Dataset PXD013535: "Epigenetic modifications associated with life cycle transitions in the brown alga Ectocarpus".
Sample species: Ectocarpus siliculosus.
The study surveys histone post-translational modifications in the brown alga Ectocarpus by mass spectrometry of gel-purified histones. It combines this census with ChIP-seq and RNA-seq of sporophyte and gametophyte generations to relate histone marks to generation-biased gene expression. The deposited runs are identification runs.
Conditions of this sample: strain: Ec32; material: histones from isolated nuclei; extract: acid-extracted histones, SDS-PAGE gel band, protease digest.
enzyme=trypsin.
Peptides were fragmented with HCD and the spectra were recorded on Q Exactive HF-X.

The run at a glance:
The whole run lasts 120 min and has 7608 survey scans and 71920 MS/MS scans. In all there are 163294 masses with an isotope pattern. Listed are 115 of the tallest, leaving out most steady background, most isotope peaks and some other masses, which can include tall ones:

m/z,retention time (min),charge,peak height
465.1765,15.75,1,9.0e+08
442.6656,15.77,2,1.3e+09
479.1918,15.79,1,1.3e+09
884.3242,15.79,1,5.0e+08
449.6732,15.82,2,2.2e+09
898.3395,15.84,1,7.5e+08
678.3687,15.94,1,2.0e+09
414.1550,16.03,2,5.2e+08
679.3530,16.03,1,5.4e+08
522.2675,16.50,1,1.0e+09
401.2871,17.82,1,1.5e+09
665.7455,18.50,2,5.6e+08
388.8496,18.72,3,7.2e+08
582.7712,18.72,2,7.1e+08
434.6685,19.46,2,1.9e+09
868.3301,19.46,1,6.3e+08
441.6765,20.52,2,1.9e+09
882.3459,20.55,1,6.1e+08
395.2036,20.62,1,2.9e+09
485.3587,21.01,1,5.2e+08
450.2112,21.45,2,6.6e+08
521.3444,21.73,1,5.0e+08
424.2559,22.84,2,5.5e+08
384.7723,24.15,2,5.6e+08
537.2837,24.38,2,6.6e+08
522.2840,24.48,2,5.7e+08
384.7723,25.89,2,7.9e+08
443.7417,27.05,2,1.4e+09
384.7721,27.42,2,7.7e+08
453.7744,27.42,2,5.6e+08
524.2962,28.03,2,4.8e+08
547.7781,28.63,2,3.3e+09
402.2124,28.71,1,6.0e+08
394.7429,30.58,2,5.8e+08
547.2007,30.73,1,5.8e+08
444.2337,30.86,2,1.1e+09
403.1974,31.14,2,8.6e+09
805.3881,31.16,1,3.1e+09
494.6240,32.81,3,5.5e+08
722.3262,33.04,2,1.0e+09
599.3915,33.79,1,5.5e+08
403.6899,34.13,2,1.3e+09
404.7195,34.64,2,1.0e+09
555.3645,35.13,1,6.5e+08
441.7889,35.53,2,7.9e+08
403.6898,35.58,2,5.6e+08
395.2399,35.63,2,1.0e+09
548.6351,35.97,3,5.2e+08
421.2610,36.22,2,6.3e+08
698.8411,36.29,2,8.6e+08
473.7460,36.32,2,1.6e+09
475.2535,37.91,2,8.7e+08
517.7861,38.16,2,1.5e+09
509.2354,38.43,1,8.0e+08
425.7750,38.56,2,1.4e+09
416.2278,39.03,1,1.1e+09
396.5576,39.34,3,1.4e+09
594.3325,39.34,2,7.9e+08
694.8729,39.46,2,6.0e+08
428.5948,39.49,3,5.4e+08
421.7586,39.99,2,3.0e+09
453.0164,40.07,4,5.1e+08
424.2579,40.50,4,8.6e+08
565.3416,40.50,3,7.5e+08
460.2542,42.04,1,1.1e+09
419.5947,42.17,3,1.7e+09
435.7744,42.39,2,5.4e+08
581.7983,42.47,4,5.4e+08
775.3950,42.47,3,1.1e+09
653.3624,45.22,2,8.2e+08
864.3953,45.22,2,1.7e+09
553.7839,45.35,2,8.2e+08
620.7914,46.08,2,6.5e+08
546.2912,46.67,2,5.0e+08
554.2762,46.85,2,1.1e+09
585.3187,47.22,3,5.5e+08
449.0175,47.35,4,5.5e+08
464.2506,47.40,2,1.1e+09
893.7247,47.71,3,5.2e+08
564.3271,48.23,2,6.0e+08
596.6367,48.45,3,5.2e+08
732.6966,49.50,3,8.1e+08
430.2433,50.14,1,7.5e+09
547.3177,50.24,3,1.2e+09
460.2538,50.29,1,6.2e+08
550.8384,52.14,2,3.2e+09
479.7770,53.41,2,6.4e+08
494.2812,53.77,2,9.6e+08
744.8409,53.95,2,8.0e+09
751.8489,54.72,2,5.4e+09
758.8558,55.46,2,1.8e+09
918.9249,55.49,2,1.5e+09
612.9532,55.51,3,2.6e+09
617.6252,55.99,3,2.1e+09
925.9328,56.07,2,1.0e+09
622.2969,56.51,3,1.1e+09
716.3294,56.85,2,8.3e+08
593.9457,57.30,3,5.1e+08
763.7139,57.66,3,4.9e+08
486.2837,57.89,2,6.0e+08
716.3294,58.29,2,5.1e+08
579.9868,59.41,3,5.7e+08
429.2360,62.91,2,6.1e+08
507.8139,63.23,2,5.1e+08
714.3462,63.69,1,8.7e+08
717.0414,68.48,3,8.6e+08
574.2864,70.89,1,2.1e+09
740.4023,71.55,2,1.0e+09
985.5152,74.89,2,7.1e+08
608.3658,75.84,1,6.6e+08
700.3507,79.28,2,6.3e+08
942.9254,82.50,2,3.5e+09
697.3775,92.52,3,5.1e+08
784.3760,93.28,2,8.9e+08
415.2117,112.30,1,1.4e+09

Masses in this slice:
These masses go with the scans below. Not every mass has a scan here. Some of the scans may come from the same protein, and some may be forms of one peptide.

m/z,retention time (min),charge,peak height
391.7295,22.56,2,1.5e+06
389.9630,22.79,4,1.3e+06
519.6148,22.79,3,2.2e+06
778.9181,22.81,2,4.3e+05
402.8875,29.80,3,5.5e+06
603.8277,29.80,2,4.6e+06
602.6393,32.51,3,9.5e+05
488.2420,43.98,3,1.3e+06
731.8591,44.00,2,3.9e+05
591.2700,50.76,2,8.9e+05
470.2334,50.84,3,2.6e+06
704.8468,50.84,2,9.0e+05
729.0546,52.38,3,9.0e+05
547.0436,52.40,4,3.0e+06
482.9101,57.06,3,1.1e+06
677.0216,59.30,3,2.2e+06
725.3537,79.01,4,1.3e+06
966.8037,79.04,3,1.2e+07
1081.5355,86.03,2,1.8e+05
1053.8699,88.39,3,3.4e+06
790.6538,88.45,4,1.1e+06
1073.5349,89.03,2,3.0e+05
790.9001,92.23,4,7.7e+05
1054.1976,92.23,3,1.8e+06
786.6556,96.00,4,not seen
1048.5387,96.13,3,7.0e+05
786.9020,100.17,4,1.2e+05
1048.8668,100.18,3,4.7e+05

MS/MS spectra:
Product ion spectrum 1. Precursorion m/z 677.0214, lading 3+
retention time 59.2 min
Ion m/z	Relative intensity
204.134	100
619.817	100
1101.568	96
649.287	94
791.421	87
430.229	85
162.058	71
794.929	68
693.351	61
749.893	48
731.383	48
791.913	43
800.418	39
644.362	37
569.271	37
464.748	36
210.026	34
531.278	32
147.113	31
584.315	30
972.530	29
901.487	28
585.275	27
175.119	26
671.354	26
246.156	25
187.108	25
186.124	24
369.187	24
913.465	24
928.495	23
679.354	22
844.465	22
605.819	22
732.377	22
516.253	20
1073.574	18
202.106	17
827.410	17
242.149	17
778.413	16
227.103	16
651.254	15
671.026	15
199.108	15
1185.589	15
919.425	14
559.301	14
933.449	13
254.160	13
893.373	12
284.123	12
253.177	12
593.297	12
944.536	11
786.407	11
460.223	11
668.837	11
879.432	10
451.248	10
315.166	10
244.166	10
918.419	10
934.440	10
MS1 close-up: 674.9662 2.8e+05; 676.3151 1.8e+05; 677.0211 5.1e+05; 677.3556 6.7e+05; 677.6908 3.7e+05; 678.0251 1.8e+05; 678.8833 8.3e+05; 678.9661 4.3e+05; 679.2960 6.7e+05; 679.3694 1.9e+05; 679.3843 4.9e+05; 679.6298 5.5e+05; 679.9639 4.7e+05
Sequence: RLEQGFLGAEHFLTPEGK
Conf.: 99%
Other contenders: nothing close
Annotated peaks:
147.113,y1
186.124,y2-H2O
187.108,y2-NH3
199.108,internal-TP
204.134,y2
227.103,internal-PE
242.149,internal-LGA
284.123,internal-PEG
315.166,y3-H2O
430.229,y4
451.248,b8^2
464.748,y8^2
531.278,y5
584.315,b5
593.297,y11^2
619.817,b11^2
644.362,y6
693.351,b12^2
731.383,b6
749.893,b13^2
800.418,b14^2
844.465,b7
901.487,b8
913.465,b16^2
928.495,y8
944.536,a9
972.530,b9
1073.574,a10
1101.568,b10
1185.589,y11

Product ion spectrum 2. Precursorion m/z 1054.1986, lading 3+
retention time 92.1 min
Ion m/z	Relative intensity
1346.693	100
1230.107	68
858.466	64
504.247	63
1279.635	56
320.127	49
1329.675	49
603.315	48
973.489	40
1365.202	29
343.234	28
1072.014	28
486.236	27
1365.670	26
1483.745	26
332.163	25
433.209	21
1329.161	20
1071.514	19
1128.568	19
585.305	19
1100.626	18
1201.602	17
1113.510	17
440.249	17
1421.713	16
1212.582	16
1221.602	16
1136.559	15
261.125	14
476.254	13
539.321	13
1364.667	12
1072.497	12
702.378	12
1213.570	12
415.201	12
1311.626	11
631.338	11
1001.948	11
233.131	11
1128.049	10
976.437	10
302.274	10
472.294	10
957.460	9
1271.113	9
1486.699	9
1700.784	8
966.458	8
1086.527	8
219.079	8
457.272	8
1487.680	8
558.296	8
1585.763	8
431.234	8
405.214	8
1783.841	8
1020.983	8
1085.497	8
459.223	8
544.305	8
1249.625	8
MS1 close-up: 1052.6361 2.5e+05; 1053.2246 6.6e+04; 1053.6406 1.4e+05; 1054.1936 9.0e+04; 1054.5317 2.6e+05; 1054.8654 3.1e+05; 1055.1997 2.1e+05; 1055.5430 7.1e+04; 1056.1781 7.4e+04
Sequence: TAM[+15.9949]LAVVGFLTQENWHPLYN[+0.9840]GGLSSNPVK
Conf.: 99%
Other contenders: nothing close
Annotated peaks:
219.079,internal-AM[+15.9949]
233.131,internal-M[+15.9949]L-CO
261.125,internal-M[+15.9949]L
320.127,b3
332.163,internal-AM[+15.9949]L
343.234,y3
405.214,a4
415.201,b4-H2O
433.209,b4
440.249,y4-NH3
457.272,y4
476.254,a5
486.236,b5-H2O
504.247,b5
544.305,y5
585.305,b6-H2O
603.315,b6
631.338,y6
702.378,b7
858.466,y9
973.489,y10
1020.983,y18^2
1071.514,y19^2
1072.014,y19^2 iso1
1128.049,y20^2
1136.559,y11
1201.602,y21^2
1221.602,y22-NH3^2
1230.107,y22^2
1249.625,y12
1271.113,y23-NH3^2
1279.635,y23^2
1329.161,y24^2
1329.675,y13-NH3
1346.693,y13
1364.667,y25^2
1483.745,y14
1783.841,y16

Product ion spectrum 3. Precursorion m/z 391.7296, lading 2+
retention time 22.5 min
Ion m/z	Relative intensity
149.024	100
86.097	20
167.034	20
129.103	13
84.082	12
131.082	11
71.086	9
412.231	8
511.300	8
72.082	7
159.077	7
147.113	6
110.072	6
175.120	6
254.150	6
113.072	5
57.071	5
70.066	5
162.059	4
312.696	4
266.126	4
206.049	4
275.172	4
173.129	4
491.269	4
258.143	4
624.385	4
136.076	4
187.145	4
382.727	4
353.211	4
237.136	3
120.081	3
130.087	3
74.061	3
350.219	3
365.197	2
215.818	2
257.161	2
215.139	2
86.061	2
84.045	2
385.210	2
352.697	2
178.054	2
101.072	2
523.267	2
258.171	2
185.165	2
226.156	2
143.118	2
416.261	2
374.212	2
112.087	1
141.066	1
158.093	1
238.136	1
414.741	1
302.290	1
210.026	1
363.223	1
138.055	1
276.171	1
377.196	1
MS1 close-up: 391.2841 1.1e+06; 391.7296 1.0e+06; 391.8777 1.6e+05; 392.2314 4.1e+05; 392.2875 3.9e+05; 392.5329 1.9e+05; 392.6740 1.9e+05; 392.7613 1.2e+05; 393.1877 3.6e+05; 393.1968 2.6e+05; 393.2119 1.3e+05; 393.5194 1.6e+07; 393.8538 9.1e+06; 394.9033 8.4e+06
Sequence: ASLNHLK
Conf.: 85%
Other contenders: nothing close
Annotated peaks:
84.082,immonium K-NH3
86.097,immonium L/I
110.072,immonium H
129.103,y1-H2O
130.087,y1-NH3
131.082,a2
141.066,b2-H2O
147.113,y1
159.077,b2
254.150,b3-H2O
312.696,y5^2
365.197,internal-LNH
382.727,prec-H2O^2
511.300,y4
523.267,b5
624.385,y5

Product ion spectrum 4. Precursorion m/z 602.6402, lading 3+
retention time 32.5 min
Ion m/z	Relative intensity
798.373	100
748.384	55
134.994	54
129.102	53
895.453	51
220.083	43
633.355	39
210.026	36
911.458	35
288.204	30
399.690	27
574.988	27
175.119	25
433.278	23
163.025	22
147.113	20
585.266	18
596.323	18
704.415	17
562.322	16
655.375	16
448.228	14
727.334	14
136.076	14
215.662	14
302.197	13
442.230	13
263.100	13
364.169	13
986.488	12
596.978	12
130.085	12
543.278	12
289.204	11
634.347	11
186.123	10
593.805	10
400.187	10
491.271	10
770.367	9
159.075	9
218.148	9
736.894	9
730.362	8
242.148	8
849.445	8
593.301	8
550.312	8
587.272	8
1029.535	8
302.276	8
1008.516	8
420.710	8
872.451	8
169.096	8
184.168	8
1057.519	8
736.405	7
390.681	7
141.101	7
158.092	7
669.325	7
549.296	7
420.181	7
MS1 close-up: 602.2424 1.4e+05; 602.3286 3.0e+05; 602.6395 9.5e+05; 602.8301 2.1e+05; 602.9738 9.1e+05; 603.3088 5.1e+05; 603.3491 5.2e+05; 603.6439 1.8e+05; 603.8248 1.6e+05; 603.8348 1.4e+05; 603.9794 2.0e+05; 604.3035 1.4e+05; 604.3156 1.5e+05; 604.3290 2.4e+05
Sequence: APARDGTEIFDAEGKTK
Conf.: 99%
Other contenders: nothing close
Annotated peaks:
129.102,y1-H2O
130.085,y1-NH3
141.101,a2
147.113,y1
169.096,b2
390.681,b8-H2O^2
399.690,b8^2
433.278,y4
448.228,y8^2
562.322,y5
587.272,b11^2
633.355,y6
669.325,b7
730.362,y7-H2O
748.384,y7
798.373,b8
895.453,y8
911.458,b9

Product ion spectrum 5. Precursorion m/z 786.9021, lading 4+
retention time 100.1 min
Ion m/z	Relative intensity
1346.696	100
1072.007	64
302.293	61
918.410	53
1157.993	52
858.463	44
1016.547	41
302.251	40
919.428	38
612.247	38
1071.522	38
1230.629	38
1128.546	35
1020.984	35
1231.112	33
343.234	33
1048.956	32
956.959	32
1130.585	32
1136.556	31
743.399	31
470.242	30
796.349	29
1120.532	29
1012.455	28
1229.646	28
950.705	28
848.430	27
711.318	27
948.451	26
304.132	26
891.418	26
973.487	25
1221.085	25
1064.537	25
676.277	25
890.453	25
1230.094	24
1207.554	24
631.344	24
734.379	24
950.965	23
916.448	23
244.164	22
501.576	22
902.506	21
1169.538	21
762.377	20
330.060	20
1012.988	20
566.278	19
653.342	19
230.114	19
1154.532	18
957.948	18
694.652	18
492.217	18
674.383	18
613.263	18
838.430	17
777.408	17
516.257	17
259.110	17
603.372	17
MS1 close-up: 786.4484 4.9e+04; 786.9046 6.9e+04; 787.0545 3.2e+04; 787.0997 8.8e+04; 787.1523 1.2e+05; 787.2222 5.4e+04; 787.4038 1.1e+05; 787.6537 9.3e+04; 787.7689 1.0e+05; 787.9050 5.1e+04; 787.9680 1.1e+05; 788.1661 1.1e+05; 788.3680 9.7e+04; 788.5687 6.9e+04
Relative to scan 2, this peptide measures about 15.99 Da lighter. The peaks in common include that scan's y6, y9, y10, y11, y13, y18^2, y19^2 and y22^2. Moved by the same mass: scan 2's b3 to 304.132.
Sequence: TAMLAVVGFLTQENWHPLYN[+0.9840]GGLSSNPVK
Conf.: 90%
Other contenders: nothing close
Annotated peaks:
304.132,b3
343.234,y3
470.242,b5-H2O
631.344,y6
743.399,b8
858.463,y9
948.451,y17-NH3^2
956.959,y17^2
973.487,y10
1020.984,y18^2
1071.522,y19^2
1136.556,y11
1221.085,y22-H2O^2
1230.094,y22^2
1346.696,y13

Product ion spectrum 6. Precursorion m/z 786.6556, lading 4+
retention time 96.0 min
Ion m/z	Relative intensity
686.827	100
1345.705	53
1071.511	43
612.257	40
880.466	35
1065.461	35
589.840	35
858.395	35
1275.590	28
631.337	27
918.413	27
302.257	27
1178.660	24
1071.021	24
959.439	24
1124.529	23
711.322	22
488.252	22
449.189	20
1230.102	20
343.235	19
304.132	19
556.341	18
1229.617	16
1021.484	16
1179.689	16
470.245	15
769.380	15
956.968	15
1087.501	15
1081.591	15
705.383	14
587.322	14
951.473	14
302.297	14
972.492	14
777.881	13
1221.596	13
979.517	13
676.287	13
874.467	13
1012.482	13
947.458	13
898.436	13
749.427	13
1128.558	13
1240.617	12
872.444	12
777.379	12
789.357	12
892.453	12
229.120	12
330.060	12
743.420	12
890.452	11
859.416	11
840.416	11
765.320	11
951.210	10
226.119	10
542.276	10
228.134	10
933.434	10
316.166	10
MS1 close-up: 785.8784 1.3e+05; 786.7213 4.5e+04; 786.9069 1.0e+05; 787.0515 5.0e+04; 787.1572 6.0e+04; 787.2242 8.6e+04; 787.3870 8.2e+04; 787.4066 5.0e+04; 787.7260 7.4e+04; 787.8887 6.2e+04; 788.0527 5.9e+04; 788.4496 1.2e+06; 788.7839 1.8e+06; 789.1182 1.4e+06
Compared with scan 5, the neutral mass is about 0.99 Da lighter. Shared peaks include that scan's b3, y3 and y6. Shifted by that mass, divided by the ion's charge: that scan's y10 to 972.492, y13 to 1345.705, y19^2 to 1071.021, y22^2 to 1229.617.
Sequence: TAMLAVVGFLTQENWHPLYNGGLSSNPVK
Conf.: 90%
Other contenders: nothing close
Annotated peaks:
304.132,b3
343.235,y3
470.245,b5-H2O
488.252,b5
587.322,b6
631.337,y6
743.420,b8
947.458,y17-H2O^2
972.492,y10
1071.021,y19^2
1229.617,y22^2
1345.705,y13

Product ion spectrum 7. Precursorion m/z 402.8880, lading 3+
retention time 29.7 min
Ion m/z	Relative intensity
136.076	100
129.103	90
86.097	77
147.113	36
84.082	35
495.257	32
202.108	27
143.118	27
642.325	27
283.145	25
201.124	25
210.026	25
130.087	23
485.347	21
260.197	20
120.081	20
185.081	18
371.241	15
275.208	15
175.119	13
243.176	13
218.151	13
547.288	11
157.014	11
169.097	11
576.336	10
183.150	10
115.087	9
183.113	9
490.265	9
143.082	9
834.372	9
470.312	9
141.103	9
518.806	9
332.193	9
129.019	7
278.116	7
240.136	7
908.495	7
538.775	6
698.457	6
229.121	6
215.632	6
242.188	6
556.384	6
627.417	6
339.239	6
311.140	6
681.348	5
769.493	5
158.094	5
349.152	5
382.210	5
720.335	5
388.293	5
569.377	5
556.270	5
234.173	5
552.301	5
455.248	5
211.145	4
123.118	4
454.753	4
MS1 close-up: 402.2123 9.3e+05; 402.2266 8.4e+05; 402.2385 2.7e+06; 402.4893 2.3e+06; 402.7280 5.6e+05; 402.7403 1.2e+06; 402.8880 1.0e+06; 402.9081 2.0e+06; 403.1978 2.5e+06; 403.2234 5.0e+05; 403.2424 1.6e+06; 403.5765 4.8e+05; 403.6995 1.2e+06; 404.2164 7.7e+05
Sequence: LNAYREAELK
Conf.: 99%
Other contenders: nothing close
Annotated peaks:
84.082,immonium K-NH3
86.097,immonium L/I
129.103,y1-H2O
130.087,y1-NH3
136.076,immonium Y
147.113,y1
242.188,y2-H2O
260.197,y2
349.152,internal-NAY
454.753,y7^2
490.265,y8^2
538.775,y9-NH3^2
547.288,y9^2
908.495,y7
Probably mixed in: LDKPNTPAAAAAPIKK/4 at m/z 402.24, with b2 229.121, y2 275.208, y3 388.293, y4 485.347, y5 556.384, y6 627.417, y7 698.457, y8 769.493

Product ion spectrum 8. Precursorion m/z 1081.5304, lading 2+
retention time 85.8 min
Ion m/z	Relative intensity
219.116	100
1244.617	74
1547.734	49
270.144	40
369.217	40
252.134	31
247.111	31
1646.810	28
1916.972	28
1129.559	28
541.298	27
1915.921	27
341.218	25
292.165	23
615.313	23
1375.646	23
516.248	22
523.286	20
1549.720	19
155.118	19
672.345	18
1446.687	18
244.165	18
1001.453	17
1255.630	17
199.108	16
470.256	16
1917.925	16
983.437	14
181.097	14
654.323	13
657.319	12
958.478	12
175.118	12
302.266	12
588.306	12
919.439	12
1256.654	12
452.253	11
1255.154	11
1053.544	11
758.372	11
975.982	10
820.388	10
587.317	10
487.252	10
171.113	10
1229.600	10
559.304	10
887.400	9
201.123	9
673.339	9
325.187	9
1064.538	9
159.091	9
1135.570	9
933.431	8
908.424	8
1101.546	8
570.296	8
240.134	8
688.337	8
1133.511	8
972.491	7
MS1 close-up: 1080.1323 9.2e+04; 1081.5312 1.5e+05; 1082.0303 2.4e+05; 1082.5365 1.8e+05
Sequence: M[+15.9949]VPTAVTAMPFLETSYYKP
Conf.: 99%
Other contenders: nothing close
Annotated peaks:
171.113,internal-AV
181.097,internal-PT-H2O
199.108,internal-PT
201.123,internal-VT
219.116,a2
244.165,y2
247.111,b2
252.134,internal-PTA-H2O
270.144,internal-PTA
292.165,internal-YK
470.256,internal-PTAVT
487.252,internal-PFLE
516.248,b5
541.298,internal-PTAVTA
570.296,y4
587.317,a6
615.313,b6
657.319,y5
688.337,y11^2
758.372,y6
887.400,y7
958.478,y17^2
1129.559,y9-H2O
1244.617,y10
1375.646,y11
1446.687,y12
1547.734,y13
1646.810,y14
1915.921,y17

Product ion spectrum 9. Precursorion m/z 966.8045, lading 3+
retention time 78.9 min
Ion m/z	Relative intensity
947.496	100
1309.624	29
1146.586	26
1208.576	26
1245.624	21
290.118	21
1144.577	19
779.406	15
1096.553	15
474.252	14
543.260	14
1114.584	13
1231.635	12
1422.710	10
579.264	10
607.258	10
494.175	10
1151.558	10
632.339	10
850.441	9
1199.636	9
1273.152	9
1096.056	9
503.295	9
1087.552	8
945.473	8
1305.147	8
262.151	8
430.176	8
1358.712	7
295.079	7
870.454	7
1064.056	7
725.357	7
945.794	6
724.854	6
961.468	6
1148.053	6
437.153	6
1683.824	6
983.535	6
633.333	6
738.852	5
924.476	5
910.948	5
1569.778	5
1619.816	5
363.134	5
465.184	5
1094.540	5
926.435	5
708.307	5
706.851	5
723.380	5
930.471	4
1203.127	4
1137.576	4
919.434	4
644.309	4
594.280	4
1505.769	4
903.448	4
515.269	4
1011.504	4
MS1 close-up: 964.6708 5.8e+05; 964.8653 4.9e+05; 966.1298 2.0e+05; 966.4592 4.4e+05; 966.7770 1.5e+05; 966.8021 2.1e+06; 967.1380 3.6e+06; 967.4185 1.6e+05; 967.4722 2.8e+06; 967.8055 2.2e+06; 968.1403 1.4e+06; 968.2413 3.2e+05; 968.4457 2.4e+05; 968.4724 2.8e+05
Sequence: AAMM[+31.9898]GITGLVTHNFLTGGM[+15.9949]PAFEQISR
Conf.: 55%
Other contenders: AAM[+31.9898]MGITGLVTHNFLTGGM[+15.9949]PAFEQISR (prob. 30%)
Annotated peaks (first sequence):
262.151,y2
295.079,internal-MM[+31.9898]
363.134,internal-TGGM[+15.9949]
437.153,b4
465.184,internal-MM[+31.9898]GI
474.252,y8^2
494.175,b5
503.295,y4
579.264,a6
607.258,b6
632.339,y5
708.307,b7
738.852,b14^2
779.406,y6
850.441,y7
910.948,y16^2
930.471,y8-NH3
945.473,prec-CH4SO^3
947.496,y8
961.468,y17^2
1064.056,y20-CH4SO^2
1087.552,y20-NH3^2
1094.540,y9
1096.056,y20^2
1096.553,y20^2 iso1
1114.584,y21-CH4SO^2
1137.576,y21-H2O^2
1144.577,y11-CH4SO
1146.586,y21^2
1151.558,y10
1199.636,y23-CH4SO^2
1203.127,y22^2
1208.576,y11
1231.635,y23^2
1245.624,y12-CH4SO
1309.624,y12
1358.712,y13-CH4SO
1422.710,y13
1505.769,y14-CH4SO
1569.778,y14
1619.816,y15-CH4SO
1683.824,y15

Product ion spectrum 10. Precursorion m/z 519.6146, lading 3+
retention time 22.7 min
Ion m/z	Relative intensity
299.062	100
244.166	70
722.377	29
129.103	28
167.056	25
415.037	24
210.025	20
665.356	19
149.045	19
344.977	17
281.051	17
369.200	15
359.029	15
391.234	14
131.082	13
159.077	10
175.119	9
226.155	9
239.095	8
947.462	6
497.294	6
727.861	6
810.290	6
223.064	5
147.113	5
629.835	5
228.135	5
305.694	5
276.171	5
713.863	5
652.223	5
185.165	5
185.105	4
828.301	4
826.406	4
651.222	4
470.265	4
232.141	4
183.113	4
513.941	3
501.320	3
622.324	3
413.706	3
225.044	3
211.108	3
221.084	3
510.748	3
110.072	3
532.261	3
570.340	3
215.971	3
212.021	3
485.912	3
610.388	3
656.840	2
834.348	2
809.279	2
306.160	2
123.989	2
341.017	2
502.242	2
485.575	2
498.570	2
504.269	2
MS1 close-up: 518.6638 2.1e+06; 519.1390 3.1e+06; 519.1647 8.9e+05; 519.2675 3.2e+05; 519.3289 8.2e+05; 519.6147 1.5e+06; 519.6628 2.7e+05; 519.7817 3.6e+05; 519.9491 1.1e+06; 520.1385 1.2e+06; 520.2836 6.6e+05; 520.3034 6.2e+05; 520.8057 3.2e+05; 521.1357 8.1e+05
Against scan 7, the neutral mass is about 350.18 Da heavier. Shifted by that mass, divided by the ion's charge: scan 7's y1 to 497.294 (y4 here), y7^2 to 629.835 (y10^2 here), y8^2 to 665.356 (y11^2 here), y9^2 to 722.377 (y12^2 here).
Sequence: LNAYREAELKHGR
Conf.: 99%
Other contenders: nothing close
Annotated peaks:
110.072,immonium H
175.119,y1
185.105,y3^2
211.108,b2-NH3
228.135,b2
232.141,y2
305.694,y5^2
369.200,y3
497.294,y4
513.941,prec-NH3^3
629.835,y10^2
656.840,y11-NH3^2
665.356,y11^2
713.863,y12-NH3^2
722.377,y12^2
947.462,b8

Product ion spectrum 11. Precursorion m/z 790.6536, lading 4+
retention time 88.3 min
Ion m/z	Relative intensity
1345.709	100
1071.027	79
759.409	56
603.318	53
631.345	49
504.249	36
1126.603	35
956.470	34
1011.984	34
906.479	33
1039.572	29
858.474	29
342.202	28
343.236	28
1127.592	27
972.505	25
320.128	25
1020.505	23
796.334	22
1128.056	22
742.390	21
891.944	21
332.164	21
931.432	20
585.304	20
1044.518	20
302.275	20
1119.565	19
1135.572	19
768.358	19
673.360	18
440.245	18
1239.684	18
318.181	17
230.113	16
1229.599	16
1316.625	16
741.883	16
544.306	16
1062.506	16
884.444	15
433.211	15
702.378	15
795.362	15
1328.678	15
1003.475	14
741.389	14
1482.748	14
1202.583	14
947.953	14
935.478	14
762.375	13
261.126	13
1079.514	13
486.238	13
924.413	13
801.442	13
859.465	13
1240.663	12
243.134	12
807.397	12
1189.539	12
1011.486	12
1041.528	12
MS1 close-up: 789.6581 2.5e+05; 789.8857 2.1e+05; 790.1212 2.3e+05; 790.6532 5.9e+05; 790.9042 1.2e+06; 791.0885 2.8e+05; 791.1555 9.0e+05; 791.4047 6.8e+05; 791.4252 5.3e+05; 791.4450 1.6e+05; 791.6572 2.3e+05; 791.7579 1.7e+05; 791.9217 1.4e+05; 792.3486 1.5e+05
Relative to scan 2, the neutral mass is about 0.99 Da lighter. The peaks in common include that scan's b4, b5, b6, b7, y3, y5, y6 and y9. Moved by the same mass, divided by the ion's charge: that scan's y10 to 972.505, y11 to 1135.572, y13 to 1345.709, y14 to 1482.748, y18^2 to 1020.505.
Sequence: TAM[+15.9949]LAVVGFLTQENWHPLYNGGLSSNPVK
Conf.: 99%
Other contenders: nothing close
Annotated peaks:
230.113,internal-TQ
261.126,internal-M[+15.9949]L
318.181,internal-GFL
320.128,b3
332.164,internal-AM[+15.9949]L
343.236,y3
433.211,b4
440.245,y4-NH3
486.238,b5-H2O
504.249,b5
544.306,y5
585.304,b6-H2O
603.318,b6
631.345,y6
673.360,y13^2
702.378,b7
741.389,b8-H2O
741.883,y14^2
742.390,y14^2 iso1
759.409,b8
801.442,y8
858.474,y9
891.944,y16^2
906.479,b9
947.953,b17-NH3^2
956.470,b17^2
972.505,y10
1011.486,y18-H2O^2
1011.984,y18-NH3^2
1020.505,y18^2
1062.506,y19-NH3^2
1071.027,y19^2
1135.572,y11
1229.599,y22^2
1328.678,y24^2
1345.709,y13
1482.748,y14

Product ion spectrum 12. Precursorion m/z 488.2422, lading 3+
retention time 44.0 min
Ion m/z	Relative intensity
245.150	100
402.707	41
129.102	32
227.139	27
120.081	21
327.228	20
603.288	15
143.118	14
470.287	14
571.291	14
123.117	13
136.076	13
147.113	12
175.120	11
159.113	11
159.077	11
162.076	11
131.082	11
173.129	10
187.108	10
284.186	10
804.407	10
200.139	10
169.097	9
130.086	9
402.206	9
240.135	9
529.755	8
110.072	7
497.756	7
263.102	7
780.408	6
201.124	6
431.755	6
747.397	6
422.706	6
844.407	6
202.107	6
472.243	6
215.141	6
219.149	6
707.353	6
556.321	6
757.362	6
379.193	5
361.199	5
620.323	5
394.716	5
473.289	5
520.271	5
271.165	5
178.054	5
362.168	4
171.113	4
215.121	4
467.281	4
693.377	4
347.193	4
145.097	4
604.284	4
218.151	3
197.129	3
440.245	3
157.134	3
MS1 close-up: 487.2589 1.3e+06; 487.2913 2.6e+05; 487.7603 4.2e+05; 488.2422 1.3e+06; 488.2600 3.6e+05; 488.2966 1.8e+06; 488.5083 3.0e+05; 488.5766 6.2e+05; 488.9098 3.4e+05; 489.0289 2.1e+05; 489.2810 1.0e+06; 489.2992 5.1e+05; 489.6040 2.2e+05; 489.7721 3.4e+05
Sequence: ASVFDVSHM[+15.9949]GQIR
Conf.: 99%
Other contenders: nothing close
Annotated peaks:
110.072,immonium H
120.081,immonium F
131.082,a2
159.077,b2
175.120,y1
240.135,b3-H2O
347.193,y6-CH4SO^2
379.193,y6^2
422.706,y7^2
440.245,y8-CH4SO^2
472.243,y8^2
473.289,y4
497.756,y9-CH4SO^2
529.755,y9^2
556.321,y5-CH4SO
571.291,y10-CH4SO^2
603.288,y10^2
620.323,y5
693.377,y6-CH4SO
780.408,y7-CH4SO
844.407,y7

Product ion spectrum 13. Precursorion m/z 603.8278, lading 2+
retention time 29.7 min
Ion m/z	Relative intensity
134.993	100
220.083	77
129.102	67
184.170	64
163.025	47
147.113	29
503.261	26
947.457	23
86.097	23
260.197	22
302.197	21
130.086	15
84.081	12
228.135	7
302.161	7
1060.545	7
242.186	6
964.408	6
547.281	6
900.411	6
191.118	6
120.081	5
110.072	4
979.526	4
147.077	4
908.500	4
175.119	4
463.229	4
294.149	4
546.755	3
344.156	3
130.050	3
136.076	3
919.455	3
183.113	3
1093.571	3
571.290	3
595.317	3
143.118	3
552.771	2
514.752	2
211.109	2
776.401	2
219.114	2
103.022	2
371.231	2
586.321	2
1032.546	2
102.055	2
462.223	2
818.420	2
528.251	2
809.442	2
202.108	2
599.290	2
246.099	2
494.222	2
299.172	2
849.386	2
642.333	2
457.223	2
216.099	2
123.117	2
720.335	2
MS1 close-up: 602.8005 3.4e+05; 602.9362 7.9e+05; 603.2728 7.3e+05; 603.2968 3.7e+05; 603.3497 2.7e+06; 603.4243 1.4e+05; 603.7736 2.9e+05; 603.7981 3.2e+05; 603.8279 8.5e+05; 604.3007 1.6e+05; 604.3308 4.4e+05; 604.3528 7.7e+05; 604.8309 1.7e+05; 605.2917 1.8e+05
The same neutral mass as scan 7, at another charge and at about the same time. Recurring here: scan 7's y1, y2 and y9^2.
Sequence: LNAYREAELK
Conf.: 99%
Other contenders: nothing close
Annotated peaks:
84.081,immonium K-NH3
86.097,immonium L/I
102.055,immonium E
129.102,y1-H2O
130.086,y1-NH3
136.076,immonium Y
147.113,y1
211.109,b2-NH3
228.135,b2
242.186,y2-H2O
260.197,y2
299.172,b3
371.231,y3-H2O
547.281,y9^2
595.317,prec-NH3^2
818.420,b7
947.457,b8
979.526,y8
1032.546,a9
1060.545,b9
1093.571,y9

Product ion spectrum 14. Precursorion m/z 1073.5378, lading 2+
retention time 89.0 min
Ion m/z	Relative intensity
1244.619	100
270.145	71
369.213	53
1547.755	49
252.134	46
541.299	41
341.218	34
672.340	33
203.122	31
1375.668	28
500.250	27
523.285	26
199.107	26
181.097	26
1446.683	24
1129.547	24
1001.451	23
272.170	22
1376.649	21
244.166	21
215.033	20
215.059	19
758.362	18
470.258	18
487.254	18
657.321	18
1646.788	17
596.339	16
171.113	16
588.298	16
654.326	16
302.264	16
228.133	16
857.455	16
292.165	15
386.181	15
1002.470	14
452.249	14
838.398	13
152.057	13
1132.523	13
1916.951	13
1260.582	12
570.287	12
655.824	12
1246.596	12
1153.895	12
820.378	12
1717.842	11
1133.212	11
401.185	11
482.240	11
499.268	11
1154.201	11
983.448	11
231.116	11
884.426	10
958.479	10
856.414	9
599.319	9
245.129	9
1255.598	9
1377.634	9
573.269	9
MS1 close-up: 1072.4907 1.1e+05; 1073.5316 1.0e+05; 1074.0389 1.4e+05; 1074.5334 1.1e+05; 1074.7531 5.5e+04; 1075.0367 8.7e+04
Compared with scan 8, the neutral mass is about 15.99 Da lighter. Recurring here: scan 8's y5, y6, y10, y11, y12, y13, y14 and y17^2. Shifted by that mass: scan 8's b5 to 500.250, b6 to 599.319.
Sequence: MVPTAVTAMPFLETSYYKP
Conf.: 99%
Other contenders: nothing close
Annotated peaks:
203.122,a2
231.116,b2
244.166,y2
252.134,internal-PTA-H2O
270.145,internal-PTA
369.213,internal-VPTA
401.185,internal-TAMP
470.258,internal-PTAVT
482.240,b5-H2O
487.254,internal-PFLE
500.250,b5
541.299,internal-PTAVTA
570.287,y4
588.298,internal-PFLET
599.319,b6
657.321,y5
758.362,y6
884.426,b9-H2O
958.479,y17^2
1129.547,y9-H2O
1244.619,y10
1375.668,y11
1446.683,y12
1547.755,y13
1646.788,y14
1717.842,y15

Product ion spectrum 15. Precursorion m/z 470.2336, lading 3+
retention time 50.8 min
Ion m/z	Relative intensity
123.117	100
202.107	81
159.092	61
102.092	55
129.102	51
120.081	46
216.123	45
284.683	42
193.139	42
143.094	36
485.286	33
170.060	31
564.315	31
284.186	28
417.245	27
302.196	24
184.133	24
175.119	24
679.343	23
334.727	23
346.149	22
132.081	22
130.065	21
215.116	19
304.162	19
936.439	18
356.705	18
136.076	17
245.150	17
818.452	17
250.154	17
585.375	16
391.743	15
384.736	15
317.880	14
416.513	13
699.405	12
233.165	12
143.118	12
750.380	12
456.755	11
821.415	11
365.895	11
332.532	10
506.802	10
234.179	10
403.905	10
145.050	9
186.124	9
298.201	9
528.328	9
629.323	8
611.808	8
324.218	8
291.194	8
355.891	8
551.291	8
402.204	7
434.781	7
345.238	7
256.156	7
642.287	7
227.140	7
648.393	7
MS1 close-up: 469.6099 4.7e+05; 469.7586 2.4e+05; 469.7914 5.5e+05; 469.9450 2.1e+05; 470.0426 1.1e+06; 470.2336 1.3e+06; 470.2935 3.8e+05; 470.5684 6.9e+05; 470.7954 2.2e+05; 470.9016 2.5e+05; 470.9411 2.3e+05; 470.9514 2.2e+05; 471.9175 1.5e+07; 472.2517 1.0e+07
Sequence: WTGKDAADFIER
Conf.: 99%
Other contenders: nothing close
Annotated peaks:
120.081,immonium F
159.092,immonium W
175.119,y1
304.162,y2
402.204,y7-H2O^2
417.245,y3
564.315,y4
611.808,y11^2
642.287,b6-NH3
679.343,y5
750.380,y6
821.415,y7
936.439,y8

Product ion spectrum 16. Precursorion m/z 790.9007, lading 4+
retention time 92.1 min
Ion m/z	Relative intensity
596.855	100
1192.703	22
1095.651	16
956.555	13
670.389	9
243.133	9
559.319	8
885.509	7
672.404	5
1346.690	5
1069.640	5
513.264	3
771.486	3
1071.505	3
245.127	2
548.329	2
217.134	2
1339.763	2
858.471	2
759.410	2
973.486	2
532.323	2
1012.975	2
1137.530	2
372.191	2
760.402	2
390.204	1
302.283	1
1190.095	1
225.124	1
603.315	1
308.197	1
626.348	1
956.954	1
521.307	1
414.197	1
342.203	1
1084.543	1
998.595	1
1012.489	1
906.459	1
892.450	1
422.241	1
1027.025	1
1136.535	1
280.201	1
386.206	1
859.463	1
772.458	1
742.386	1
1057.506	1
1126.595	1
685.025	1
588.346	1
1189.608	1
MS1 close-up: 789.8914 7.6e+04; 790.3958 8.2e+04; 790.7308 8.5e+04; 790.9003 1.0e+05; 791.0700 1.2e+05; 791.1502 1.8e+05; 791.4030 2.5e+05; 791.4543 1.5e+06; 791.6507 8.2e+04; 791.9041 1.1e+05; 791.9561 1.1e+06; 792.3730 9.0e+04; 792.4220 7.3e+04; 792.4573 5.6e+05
Same neutral mass as scan 2, in a different charge state and at about the same time. The peaks in common include that scan's b6, y9, y10, y13 and y19^2.
Sequence: TAM[+15.9949]LAVVGFLTQENWHPLYN[+0.9840]GGLSSNPVK
Conf.: 80%
Other contenders: nothing close
Annotated peaks:
603.315,b6
742.386,y14^2
759.410,b8
858.471,y9
892.450,y16^2
906.459,b9
956.954,y17^2
973.486,y10
1012.489,y18-NH3^2
1071.505,y19^2
1346.690,y13

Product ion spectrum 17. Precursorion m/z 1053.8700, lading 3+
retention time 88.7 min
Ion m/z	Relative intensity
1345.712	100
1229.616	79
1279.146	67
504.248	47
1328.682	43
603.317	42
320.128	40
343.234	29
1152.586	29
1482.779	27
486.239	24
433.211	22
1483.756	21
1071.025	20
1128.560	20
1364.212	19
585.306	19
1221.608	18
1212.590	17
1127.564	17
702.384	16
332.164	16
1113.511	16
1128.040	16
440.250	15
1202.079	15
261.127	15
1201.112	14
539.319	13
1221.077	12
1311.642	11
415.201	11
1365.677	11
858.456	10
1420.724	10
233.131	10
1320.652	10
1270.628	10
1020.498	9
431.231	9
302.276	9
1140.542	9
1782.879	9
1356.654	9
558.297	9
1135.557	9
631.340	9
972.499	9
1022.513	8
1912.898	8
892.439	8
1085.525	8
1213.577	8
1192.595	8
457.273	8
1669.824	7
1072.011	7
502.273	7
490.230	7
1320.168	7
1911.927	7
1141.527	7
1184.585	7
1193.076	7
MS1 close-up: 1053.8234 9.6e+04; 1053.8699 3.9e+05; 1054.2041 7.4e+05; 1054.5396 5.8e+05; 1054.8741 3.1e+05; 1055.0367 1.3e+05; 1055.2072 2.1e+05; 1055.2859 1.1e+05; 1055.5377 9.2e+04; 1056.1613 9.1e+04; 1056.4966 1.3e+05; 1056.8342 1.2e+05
Same neutral mass as scan 11, at another charge and at about the same time. The peaks in common include scan 11's y10, y11, y13, y14, y18^2, y19^2, y22^2 and y24^2.
Sequence: TAM[+15.9949]LAVVGFLTQENWHPLYNGGLSSNPVK
Conf.: 99%
Other contenders: nothing close
Annotated peaks:
233.131,internal-M[+15.9949]L-CO
261.127,internal-M[+15.9949]L
320.128,b3
332.164,internal-AM[+15.9949]L
343.234,y3
415.201,b4-H2O
431.231,internal-M[+15.9949]LAV
433.211,b4
440.250,y4-NH3
457.273,y4
486.239,b5-H2O
504.248,b5
539.319,b6-CH4SO
585.306,b6-H2O
603.317,b6
631.340,y6
702.384,b7
858.456,y9
972.499,y10
1020.498,y18^2
1071.025,y19^2
1085.525,b19-H2O^2
1127.564,y20^2
1135.557,y11
1192.595,y21-NH3^2
1201.112,y21^2
1221.077,y22-NH3^2
1229.616,y22^2
1270.628,y23-NH3^2
1279.146,y23^2
1320.168,y24-NH3^2
1328.682,y24^2
1345.712,y13
1364.212,y25^2
1420.724,y26^2
1482.779,y14
1782.879,y16
1911.927,b17

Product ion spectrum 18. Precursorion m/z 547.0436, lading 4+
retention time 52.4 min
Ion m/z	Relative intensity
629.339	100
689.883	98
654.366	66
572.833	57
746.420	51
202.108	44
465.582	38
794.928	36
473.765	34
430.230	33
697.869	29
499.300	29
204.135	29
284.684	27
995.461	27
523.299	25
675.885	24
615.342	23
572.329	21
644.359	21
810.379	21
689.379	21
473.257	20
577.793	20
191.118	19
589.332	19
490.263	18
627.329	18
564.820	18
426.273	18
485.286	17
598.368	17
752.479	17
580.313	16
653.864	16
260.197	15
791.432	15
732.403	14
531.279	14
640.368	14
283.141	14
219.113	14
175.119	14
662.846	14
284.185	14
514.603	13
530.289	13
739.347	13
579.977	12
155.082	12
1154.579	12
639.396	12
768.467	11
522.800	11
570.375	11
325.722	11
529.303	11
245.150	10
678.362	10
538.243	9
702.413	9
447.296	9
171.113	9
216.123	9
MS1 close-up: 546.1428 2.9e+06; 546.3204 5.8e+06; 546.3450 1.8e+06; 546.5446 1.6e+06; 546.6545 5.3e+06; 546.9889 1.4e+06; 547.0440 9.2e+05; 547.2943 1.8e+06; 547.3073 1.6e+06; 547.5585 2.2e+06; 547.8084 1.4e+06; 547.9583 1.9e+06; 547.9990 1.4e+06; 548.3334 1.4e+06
Compared with scan 1, the neutral mass is about 156.10 Da heavier. Shared peaks include scan 1's y2, y4, y5 and y6. Moved by the same mass, divided by the ion's charge: that scan's b8^2 to 529.303 (b9^2 here), b11^2 to 697.869 (b12^2 here).
Sequence: RRLEQGFLGAEHFLTPEGK
Conf.: 90%
Other contenders: nothing close
Annotated peaks:
204.135,y2
430.230,y4
465.582,b12^3
514.603,b13^3
529.303,b9^2
531.279,y5
564.820,b10^2
627.329,y6-NH3
629.339,b11^2
644.359,y6
697.869,b12^2
791.432,y7

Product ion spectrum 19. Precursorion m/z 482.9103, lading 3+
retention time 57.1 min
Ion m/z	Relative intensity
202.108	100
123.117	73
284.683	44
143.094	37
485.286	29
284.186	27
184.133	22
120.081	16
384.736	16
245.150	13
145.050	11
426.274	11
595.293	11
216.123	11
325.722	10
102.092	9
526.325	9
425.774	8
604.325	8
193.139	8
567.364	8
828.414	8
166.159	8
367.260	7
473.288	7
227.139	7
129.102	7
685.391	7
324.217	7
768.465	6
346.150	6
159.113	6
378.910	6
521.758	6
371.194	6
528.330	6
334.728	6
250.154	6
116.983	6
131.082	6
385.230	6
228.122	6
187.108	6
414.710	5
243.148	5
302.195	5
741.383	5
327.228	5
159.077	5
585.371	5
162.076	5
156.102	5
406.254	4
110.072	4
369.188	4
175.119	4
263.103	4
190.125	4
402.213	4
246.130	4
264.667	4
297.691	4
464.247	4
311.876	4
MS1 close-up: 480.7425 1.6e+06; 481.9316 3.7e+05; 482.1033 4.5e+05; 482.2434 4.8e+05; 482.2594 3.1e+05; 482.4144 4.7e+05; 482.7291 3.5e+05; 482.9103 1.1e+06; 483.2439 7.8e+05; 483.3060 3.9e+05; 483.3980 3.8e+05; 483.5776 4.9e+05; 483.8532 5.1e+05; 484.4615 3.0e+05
Compared with scan 12, this peptide measures about 16.00 Da lighter. Shared peaks include that scan's b2, y1 and y4. Shifted by that mass, divided by the ion's charge: that scan's y5 to 604.325, y6^2 to 371.194, y7 to 828.414, y7^2 to 414.710, y8^2 to 464.247.
Sequence: ASVFDVSHMGQIR
Conf.: 90%
Other contenders: nothing close
Annotated peaks:
110.072,immonium H
120.081,immonium F
131.082,a2
159.077,b2
175.119,y1
371.194,y6^2
414.710,y7^2
464.247,y8^2
473.288,y4
521.758,y9^2
595.293,y10^2
604.325,y5
741.383,y6
828.414,y7

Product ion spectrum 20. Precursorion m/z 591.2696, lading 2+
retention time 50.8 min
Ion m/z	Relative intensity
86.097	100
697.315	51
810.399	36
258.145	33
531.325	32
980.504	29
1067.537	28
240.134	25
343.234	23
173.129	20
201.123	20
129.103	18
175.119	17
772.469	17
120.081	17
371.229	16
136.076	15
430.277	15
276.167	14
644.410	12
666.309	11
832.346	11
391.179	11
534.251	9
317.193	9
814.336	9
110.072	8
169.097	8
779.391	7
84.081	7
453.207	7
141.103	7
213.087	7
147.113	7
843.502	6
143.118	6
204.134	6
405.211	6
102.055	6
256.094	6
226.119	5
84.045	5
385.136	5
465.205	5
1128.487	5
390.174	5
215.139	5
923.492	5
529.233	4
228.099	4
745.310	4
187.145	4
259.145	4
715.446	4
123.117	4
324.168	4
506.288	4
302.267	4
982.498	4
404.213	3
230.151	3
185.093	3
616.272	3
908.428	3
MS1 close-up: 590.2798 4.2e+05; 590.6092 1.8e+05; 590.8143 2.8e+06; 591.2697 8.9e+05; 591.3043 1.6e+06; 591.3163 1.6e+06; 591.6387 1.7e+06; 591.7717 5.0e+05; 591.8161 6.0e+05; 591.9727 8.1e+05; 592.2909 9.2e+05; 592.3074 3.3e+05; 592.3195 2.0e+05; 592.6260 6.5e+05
Sequence: DGTEIFDAEGK
Conf.: 99%
Other contenders: nothing close
Annotated peaks:
84.045,immonium E-H2O
84.081,immonium K-NH3
86.097,immonium L/I
102.055,immonium E
120.081,immonium F
129.103,y1-H2O
147.113,y1
204.134,y2
256.094,b3-H2O
385.136,b4-H2O
404.213,y4
666.309,y6
779.391,y7
908.428,y8
Probably mixed in: ISGLIYEETR/2 at m/z 590.81, with y1 175.119, b2 201.123, b3 258.145, y2 276.167, b4 371.229, y3 405.211, y4 534.251, y5 697.315, y6 810.399, y8 980.504, y9 1067.537

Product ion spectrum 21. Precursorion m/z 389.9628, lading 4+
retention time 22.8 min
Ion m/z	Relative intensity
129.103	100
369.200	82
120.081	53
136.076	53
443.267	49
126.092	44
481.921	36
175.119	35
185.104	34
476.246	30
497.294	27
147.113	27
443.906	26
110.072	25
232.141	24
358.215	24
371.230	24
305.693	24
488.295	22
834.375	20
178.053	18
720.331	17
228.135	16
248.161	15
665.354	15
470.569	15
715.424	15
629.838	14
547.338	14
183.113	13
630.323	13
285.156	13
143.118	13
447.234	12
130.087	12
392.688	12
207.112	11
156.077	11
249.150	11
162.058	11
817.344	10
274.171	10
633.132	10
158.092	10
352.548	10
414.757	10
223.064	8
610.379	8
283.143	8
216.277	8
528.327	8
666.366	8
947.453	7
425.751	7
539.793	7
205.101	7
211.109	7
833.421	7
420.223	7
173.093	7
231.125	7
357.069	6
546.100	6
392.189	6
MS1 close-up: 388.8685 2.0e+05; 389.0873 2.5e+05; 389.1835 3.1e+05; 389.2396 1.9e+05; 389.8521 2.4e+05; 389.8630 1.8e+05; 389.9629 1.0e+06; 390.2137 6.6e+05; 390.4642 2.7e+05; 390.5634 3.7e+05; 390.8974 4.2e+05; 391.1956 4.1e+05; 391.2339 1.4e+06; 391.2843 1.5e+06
The same neutral mass as scan 10, in a different charge state and at about the same time. Recurring here: that scan's y1, y2, y3, y3^2, y4, y5^2, y10^2 and y11^2.
Sequence: LNAYREAELKHGR
Conf.: 99%
Other contenders: nothing close
Annotated peaks:
110.072,immonium H
136.076,immonium Y
158.092,y1-NH3
175.119,y1
185.104,y3^2
211.109,b2-NH3
228.135,b2
232.141,y2
249.150,y4^2
305.693,y5^2
369.200,y3
371.230,internal-ELK
420.223,y10^3
443.906,y11^3
481.921,y12^3
497.294,y4
539.793,y9-NH3^2
610.379,y5
629.838,y10^2
665.354,y11^2
947.453,b8

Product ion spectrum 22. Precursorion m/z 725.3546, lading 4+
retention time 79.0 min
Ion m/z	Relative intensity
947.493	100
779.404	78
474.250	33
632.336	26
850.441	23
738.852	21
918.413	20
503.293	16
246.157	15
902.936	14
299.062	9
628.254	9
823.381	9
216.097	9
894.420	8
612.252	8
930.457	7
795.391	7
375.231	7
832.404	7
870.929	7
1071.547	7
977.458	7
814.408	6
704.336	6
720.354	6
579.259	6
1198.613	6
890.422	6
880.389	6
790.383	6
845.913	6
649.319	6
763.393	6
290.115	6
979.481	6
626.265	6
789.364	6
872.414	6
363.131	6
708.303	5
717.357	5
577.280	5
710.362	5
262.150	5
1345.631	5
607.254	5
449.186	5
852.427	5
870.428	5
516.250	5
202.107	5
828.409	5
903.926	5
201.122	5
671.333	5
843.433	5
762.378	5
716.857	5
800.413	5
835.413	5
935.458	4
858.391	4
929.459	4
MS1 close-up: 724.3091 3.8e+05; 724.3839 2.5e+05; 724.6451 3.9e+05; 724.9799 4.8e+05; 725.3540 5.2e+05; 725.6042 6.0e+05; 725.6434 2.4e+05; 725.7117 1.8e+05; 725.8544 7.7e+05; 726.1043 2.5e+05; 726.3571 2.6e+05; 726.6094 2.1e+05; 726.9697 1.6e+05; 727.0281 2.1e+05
Sequence: AAMM[+31.9898]GITGLVTHNFLTGGM[+15.9949]PAFEQISR
Conf.: 45%
Other contenders: AAM[+31.9898]MGITGLVTHNFLTGGM[+15.9949]PAFEQISR (prob. 35%)
Annotated peaks (first sequence):
201.122,internal-VT
216.097,internal-TGG
262.150,y2
363.131,internal-TGGM[+15.9949]
375.231,y3
474.250,y8^2
503.293,y4
579.259,a6
607.254,b6
632.336,y5
708.303,b7
738.852,b14^2
762.378,y6-NH3
779.404,y6
795.391,b15^2
845.913,b16^2
850.441,y7
894.420,b18-NH3^2
902.936,b18^2
930.457,y8-NH3
947.493,y8

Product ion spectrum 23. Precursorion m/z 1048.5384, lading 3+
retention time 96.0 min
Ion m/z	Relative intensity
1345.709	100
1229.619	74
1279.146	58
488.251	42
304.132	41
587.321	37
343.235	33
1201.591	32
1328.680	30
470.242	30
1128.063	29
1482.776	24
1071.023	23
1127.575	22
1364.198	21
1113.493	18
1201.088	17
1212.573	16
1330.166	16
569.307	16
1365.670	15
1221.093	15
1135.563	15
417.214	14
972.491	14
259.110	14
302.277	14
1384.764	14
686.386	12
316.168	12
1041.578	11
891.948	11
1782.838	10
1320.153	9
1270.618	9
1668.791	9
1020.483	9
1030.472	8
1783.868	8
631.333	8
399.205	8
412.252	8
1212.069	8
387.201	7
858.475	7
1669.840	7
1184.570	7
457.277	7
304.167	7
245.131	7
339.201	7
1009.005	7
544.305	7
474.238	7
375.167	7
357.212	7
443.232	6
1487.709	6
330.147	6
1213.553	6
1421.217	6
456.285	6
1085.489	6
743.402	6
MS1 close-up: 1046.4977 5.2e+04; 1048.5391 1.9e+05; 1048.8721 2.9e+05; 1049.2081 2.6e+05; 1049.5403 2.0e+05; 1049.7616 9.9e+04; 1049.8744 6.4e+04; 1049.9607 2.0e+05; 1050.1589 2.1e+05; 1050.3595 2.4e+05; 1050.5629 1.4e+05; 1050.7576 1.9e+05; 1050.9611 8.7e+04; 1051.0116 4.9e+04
The same neutral mass as scan 6, at another charge and at about the same time. Recurring here: that scan's b3, b5, b6, y3, y6, y13, y19^2 and y22^2.
Sequence: TAMLAVVGFLTQENWHPLYNGGLSSNPVK
Conf.: 99%
Other contenders: nothing close
Annotated peaks:
245.131,internal-ML
304.132,b3
304.167,internal-VGF
316.168,y6^2
343.235,y3
399.205,b4-H2O
417.214,b4
457.277,y4
470.242,b5-H2O
488.251,b5
544.305,y5
569.307,b6-H2O
587.321,b6
631.333,y6
686.386,b7
743.402,b8
858.475,y9
891.948,y16^2
1020.483,y18^2
1071.023,y19^2
1127.575,y20^2
1135.563,y11
1201.088,y21^2
1201.591,y21^2 iso1
1221.093,y22-NH3^2
1229.619,y22^2
1270.618,y23-NH3^2
1279.146,y23^2
1320.153,y24-NH3^2
1328.680,y24^2
1345.709,y13
1364.198,y25^2
1482.776,y14

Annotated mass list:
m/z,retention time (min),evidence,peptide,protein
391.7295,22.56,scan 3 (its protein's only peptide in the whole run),ASLNHLK,Helicase (D8LP66) (rests on one peptide)
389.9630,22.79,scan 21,LNAYREAELKHGR,LHCP23
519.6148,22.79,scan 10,LNAYREAELKHGR,LHCP23
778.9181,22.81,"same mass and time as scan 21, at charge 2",LNAYREAELKHGR,LHCP23
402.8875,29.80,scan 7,LNAYREAELK,LHCP23
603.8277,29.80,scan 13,LNAYREAELK,LHCP23
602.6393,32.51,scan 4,APARDGTEIFDAEGKTK,Aminomethyltransferase (D7G1U3)
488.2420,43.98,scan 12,ASVFDVSHM[+15.9949]GQIR,Aminomethyltransferase (D7G1U3)
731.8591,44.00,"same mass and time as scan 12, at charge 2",ASVFDVSHM[+15.9949]GQIR,Aminomethyltransferase (D7G1U3)
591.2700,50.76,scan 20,DGTEIFDAEGK,Aminomethyltransferase (D7G1U3)
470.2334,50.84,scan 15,WTGKDAADFIER,Aminomethyltransferase (D7G1U3)
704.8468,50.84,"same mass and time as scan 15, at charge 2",WTGKDAADFIER,Aminomethyltransferase (D7G1U3)
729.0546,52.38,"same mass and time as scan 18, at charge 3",RRLEQGFLGAEHFLTPEGK,Aminomethyltransferase (D7G1U3)
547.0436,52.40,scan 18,RRLEQGFLGAEHFLTPEGK,Aminomethyltransferase (D7G1U3)
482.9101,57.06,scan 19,ASVFDVSHMGQIR,Aminomethyltransferase (D7G1U3)
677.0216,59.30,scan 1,RLEQGFLGAEHFLTPEGK,Aminomethyltransferase (D7G1U3)
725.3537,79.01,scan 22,AAMM[+31.9898]GITGLVTHNFLTGGM[+15.9949]PAFEQISR (only a guess),"LHCP23, if the peptide is right"
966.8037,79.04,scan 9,AAMM[+31.9898]GITGLVTHNFLTGGM[+15.9949]PAFEQISR (site uncertain),LHCP23
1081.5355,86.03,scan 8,M[+15.9949]VPTAVTAMPFLETSYYKP,Aminomethyltransferase (D7G1U3)
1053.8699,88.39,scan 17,TAM[+15.9949]LAVVGFLTQENWHPLYNGGLSSNPVK,LHCP23
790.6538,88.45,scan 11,TAM[+15.9949]LAVVGFLTQENWHPLYNGGLSSNPVK,LHCP23
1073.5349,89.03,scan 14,MVPTAVTAMPFLETSYYKP,Aminomethyltransferase (D7G1U3)
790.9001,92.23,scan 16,TAM[+15.9949]LAVVGFLTQENWHPLYN[+0.9840]GGLSSNPVK (uncertain),"LHCP23, if the peptide is right"
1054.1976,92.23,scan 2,TAM[+15.9949]LAVVGFLTQENWHPLYN[+0.9840]GGLSSNPVK,LHCP23
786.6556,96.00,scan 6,TAMLAVVGFLTQENWHPLYNGGLSSNPVK,LHCP23
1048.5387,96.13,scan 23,TAMLAVVGFLTQENWHPLYNGGLSSNPVK,LHCP23
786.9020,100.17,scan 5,TAMLAVVGFLTQENWHPLYN[+0.9840]GGLSSNPVK,LHCP23
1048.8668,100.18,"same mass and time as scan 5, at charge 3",TAMLAVVGFLTQENWHPLYN[+0.9840]GGLSSNPVK,LHCP23

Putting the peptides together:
- Scans 1, 4, 8, 12, 14, 15, 18, 19 and 20: 7 peptides of Aminomethyltransferase (Esi_0046_0033, D7G1U3). These scans cover residues 88-112, 310-328, 344-360 and 401-419 of its 419 residues.
- Scans 2, 5, 6, 7, 9, 10, 11, 13, 17, 21 and 23: 4 peptides of Light harvesting complex protein (LHCP23, D7G8V9). These scans cover residues 70-111 and 178-204 of its 212 residues. Scans 16 and 22 may belong here too.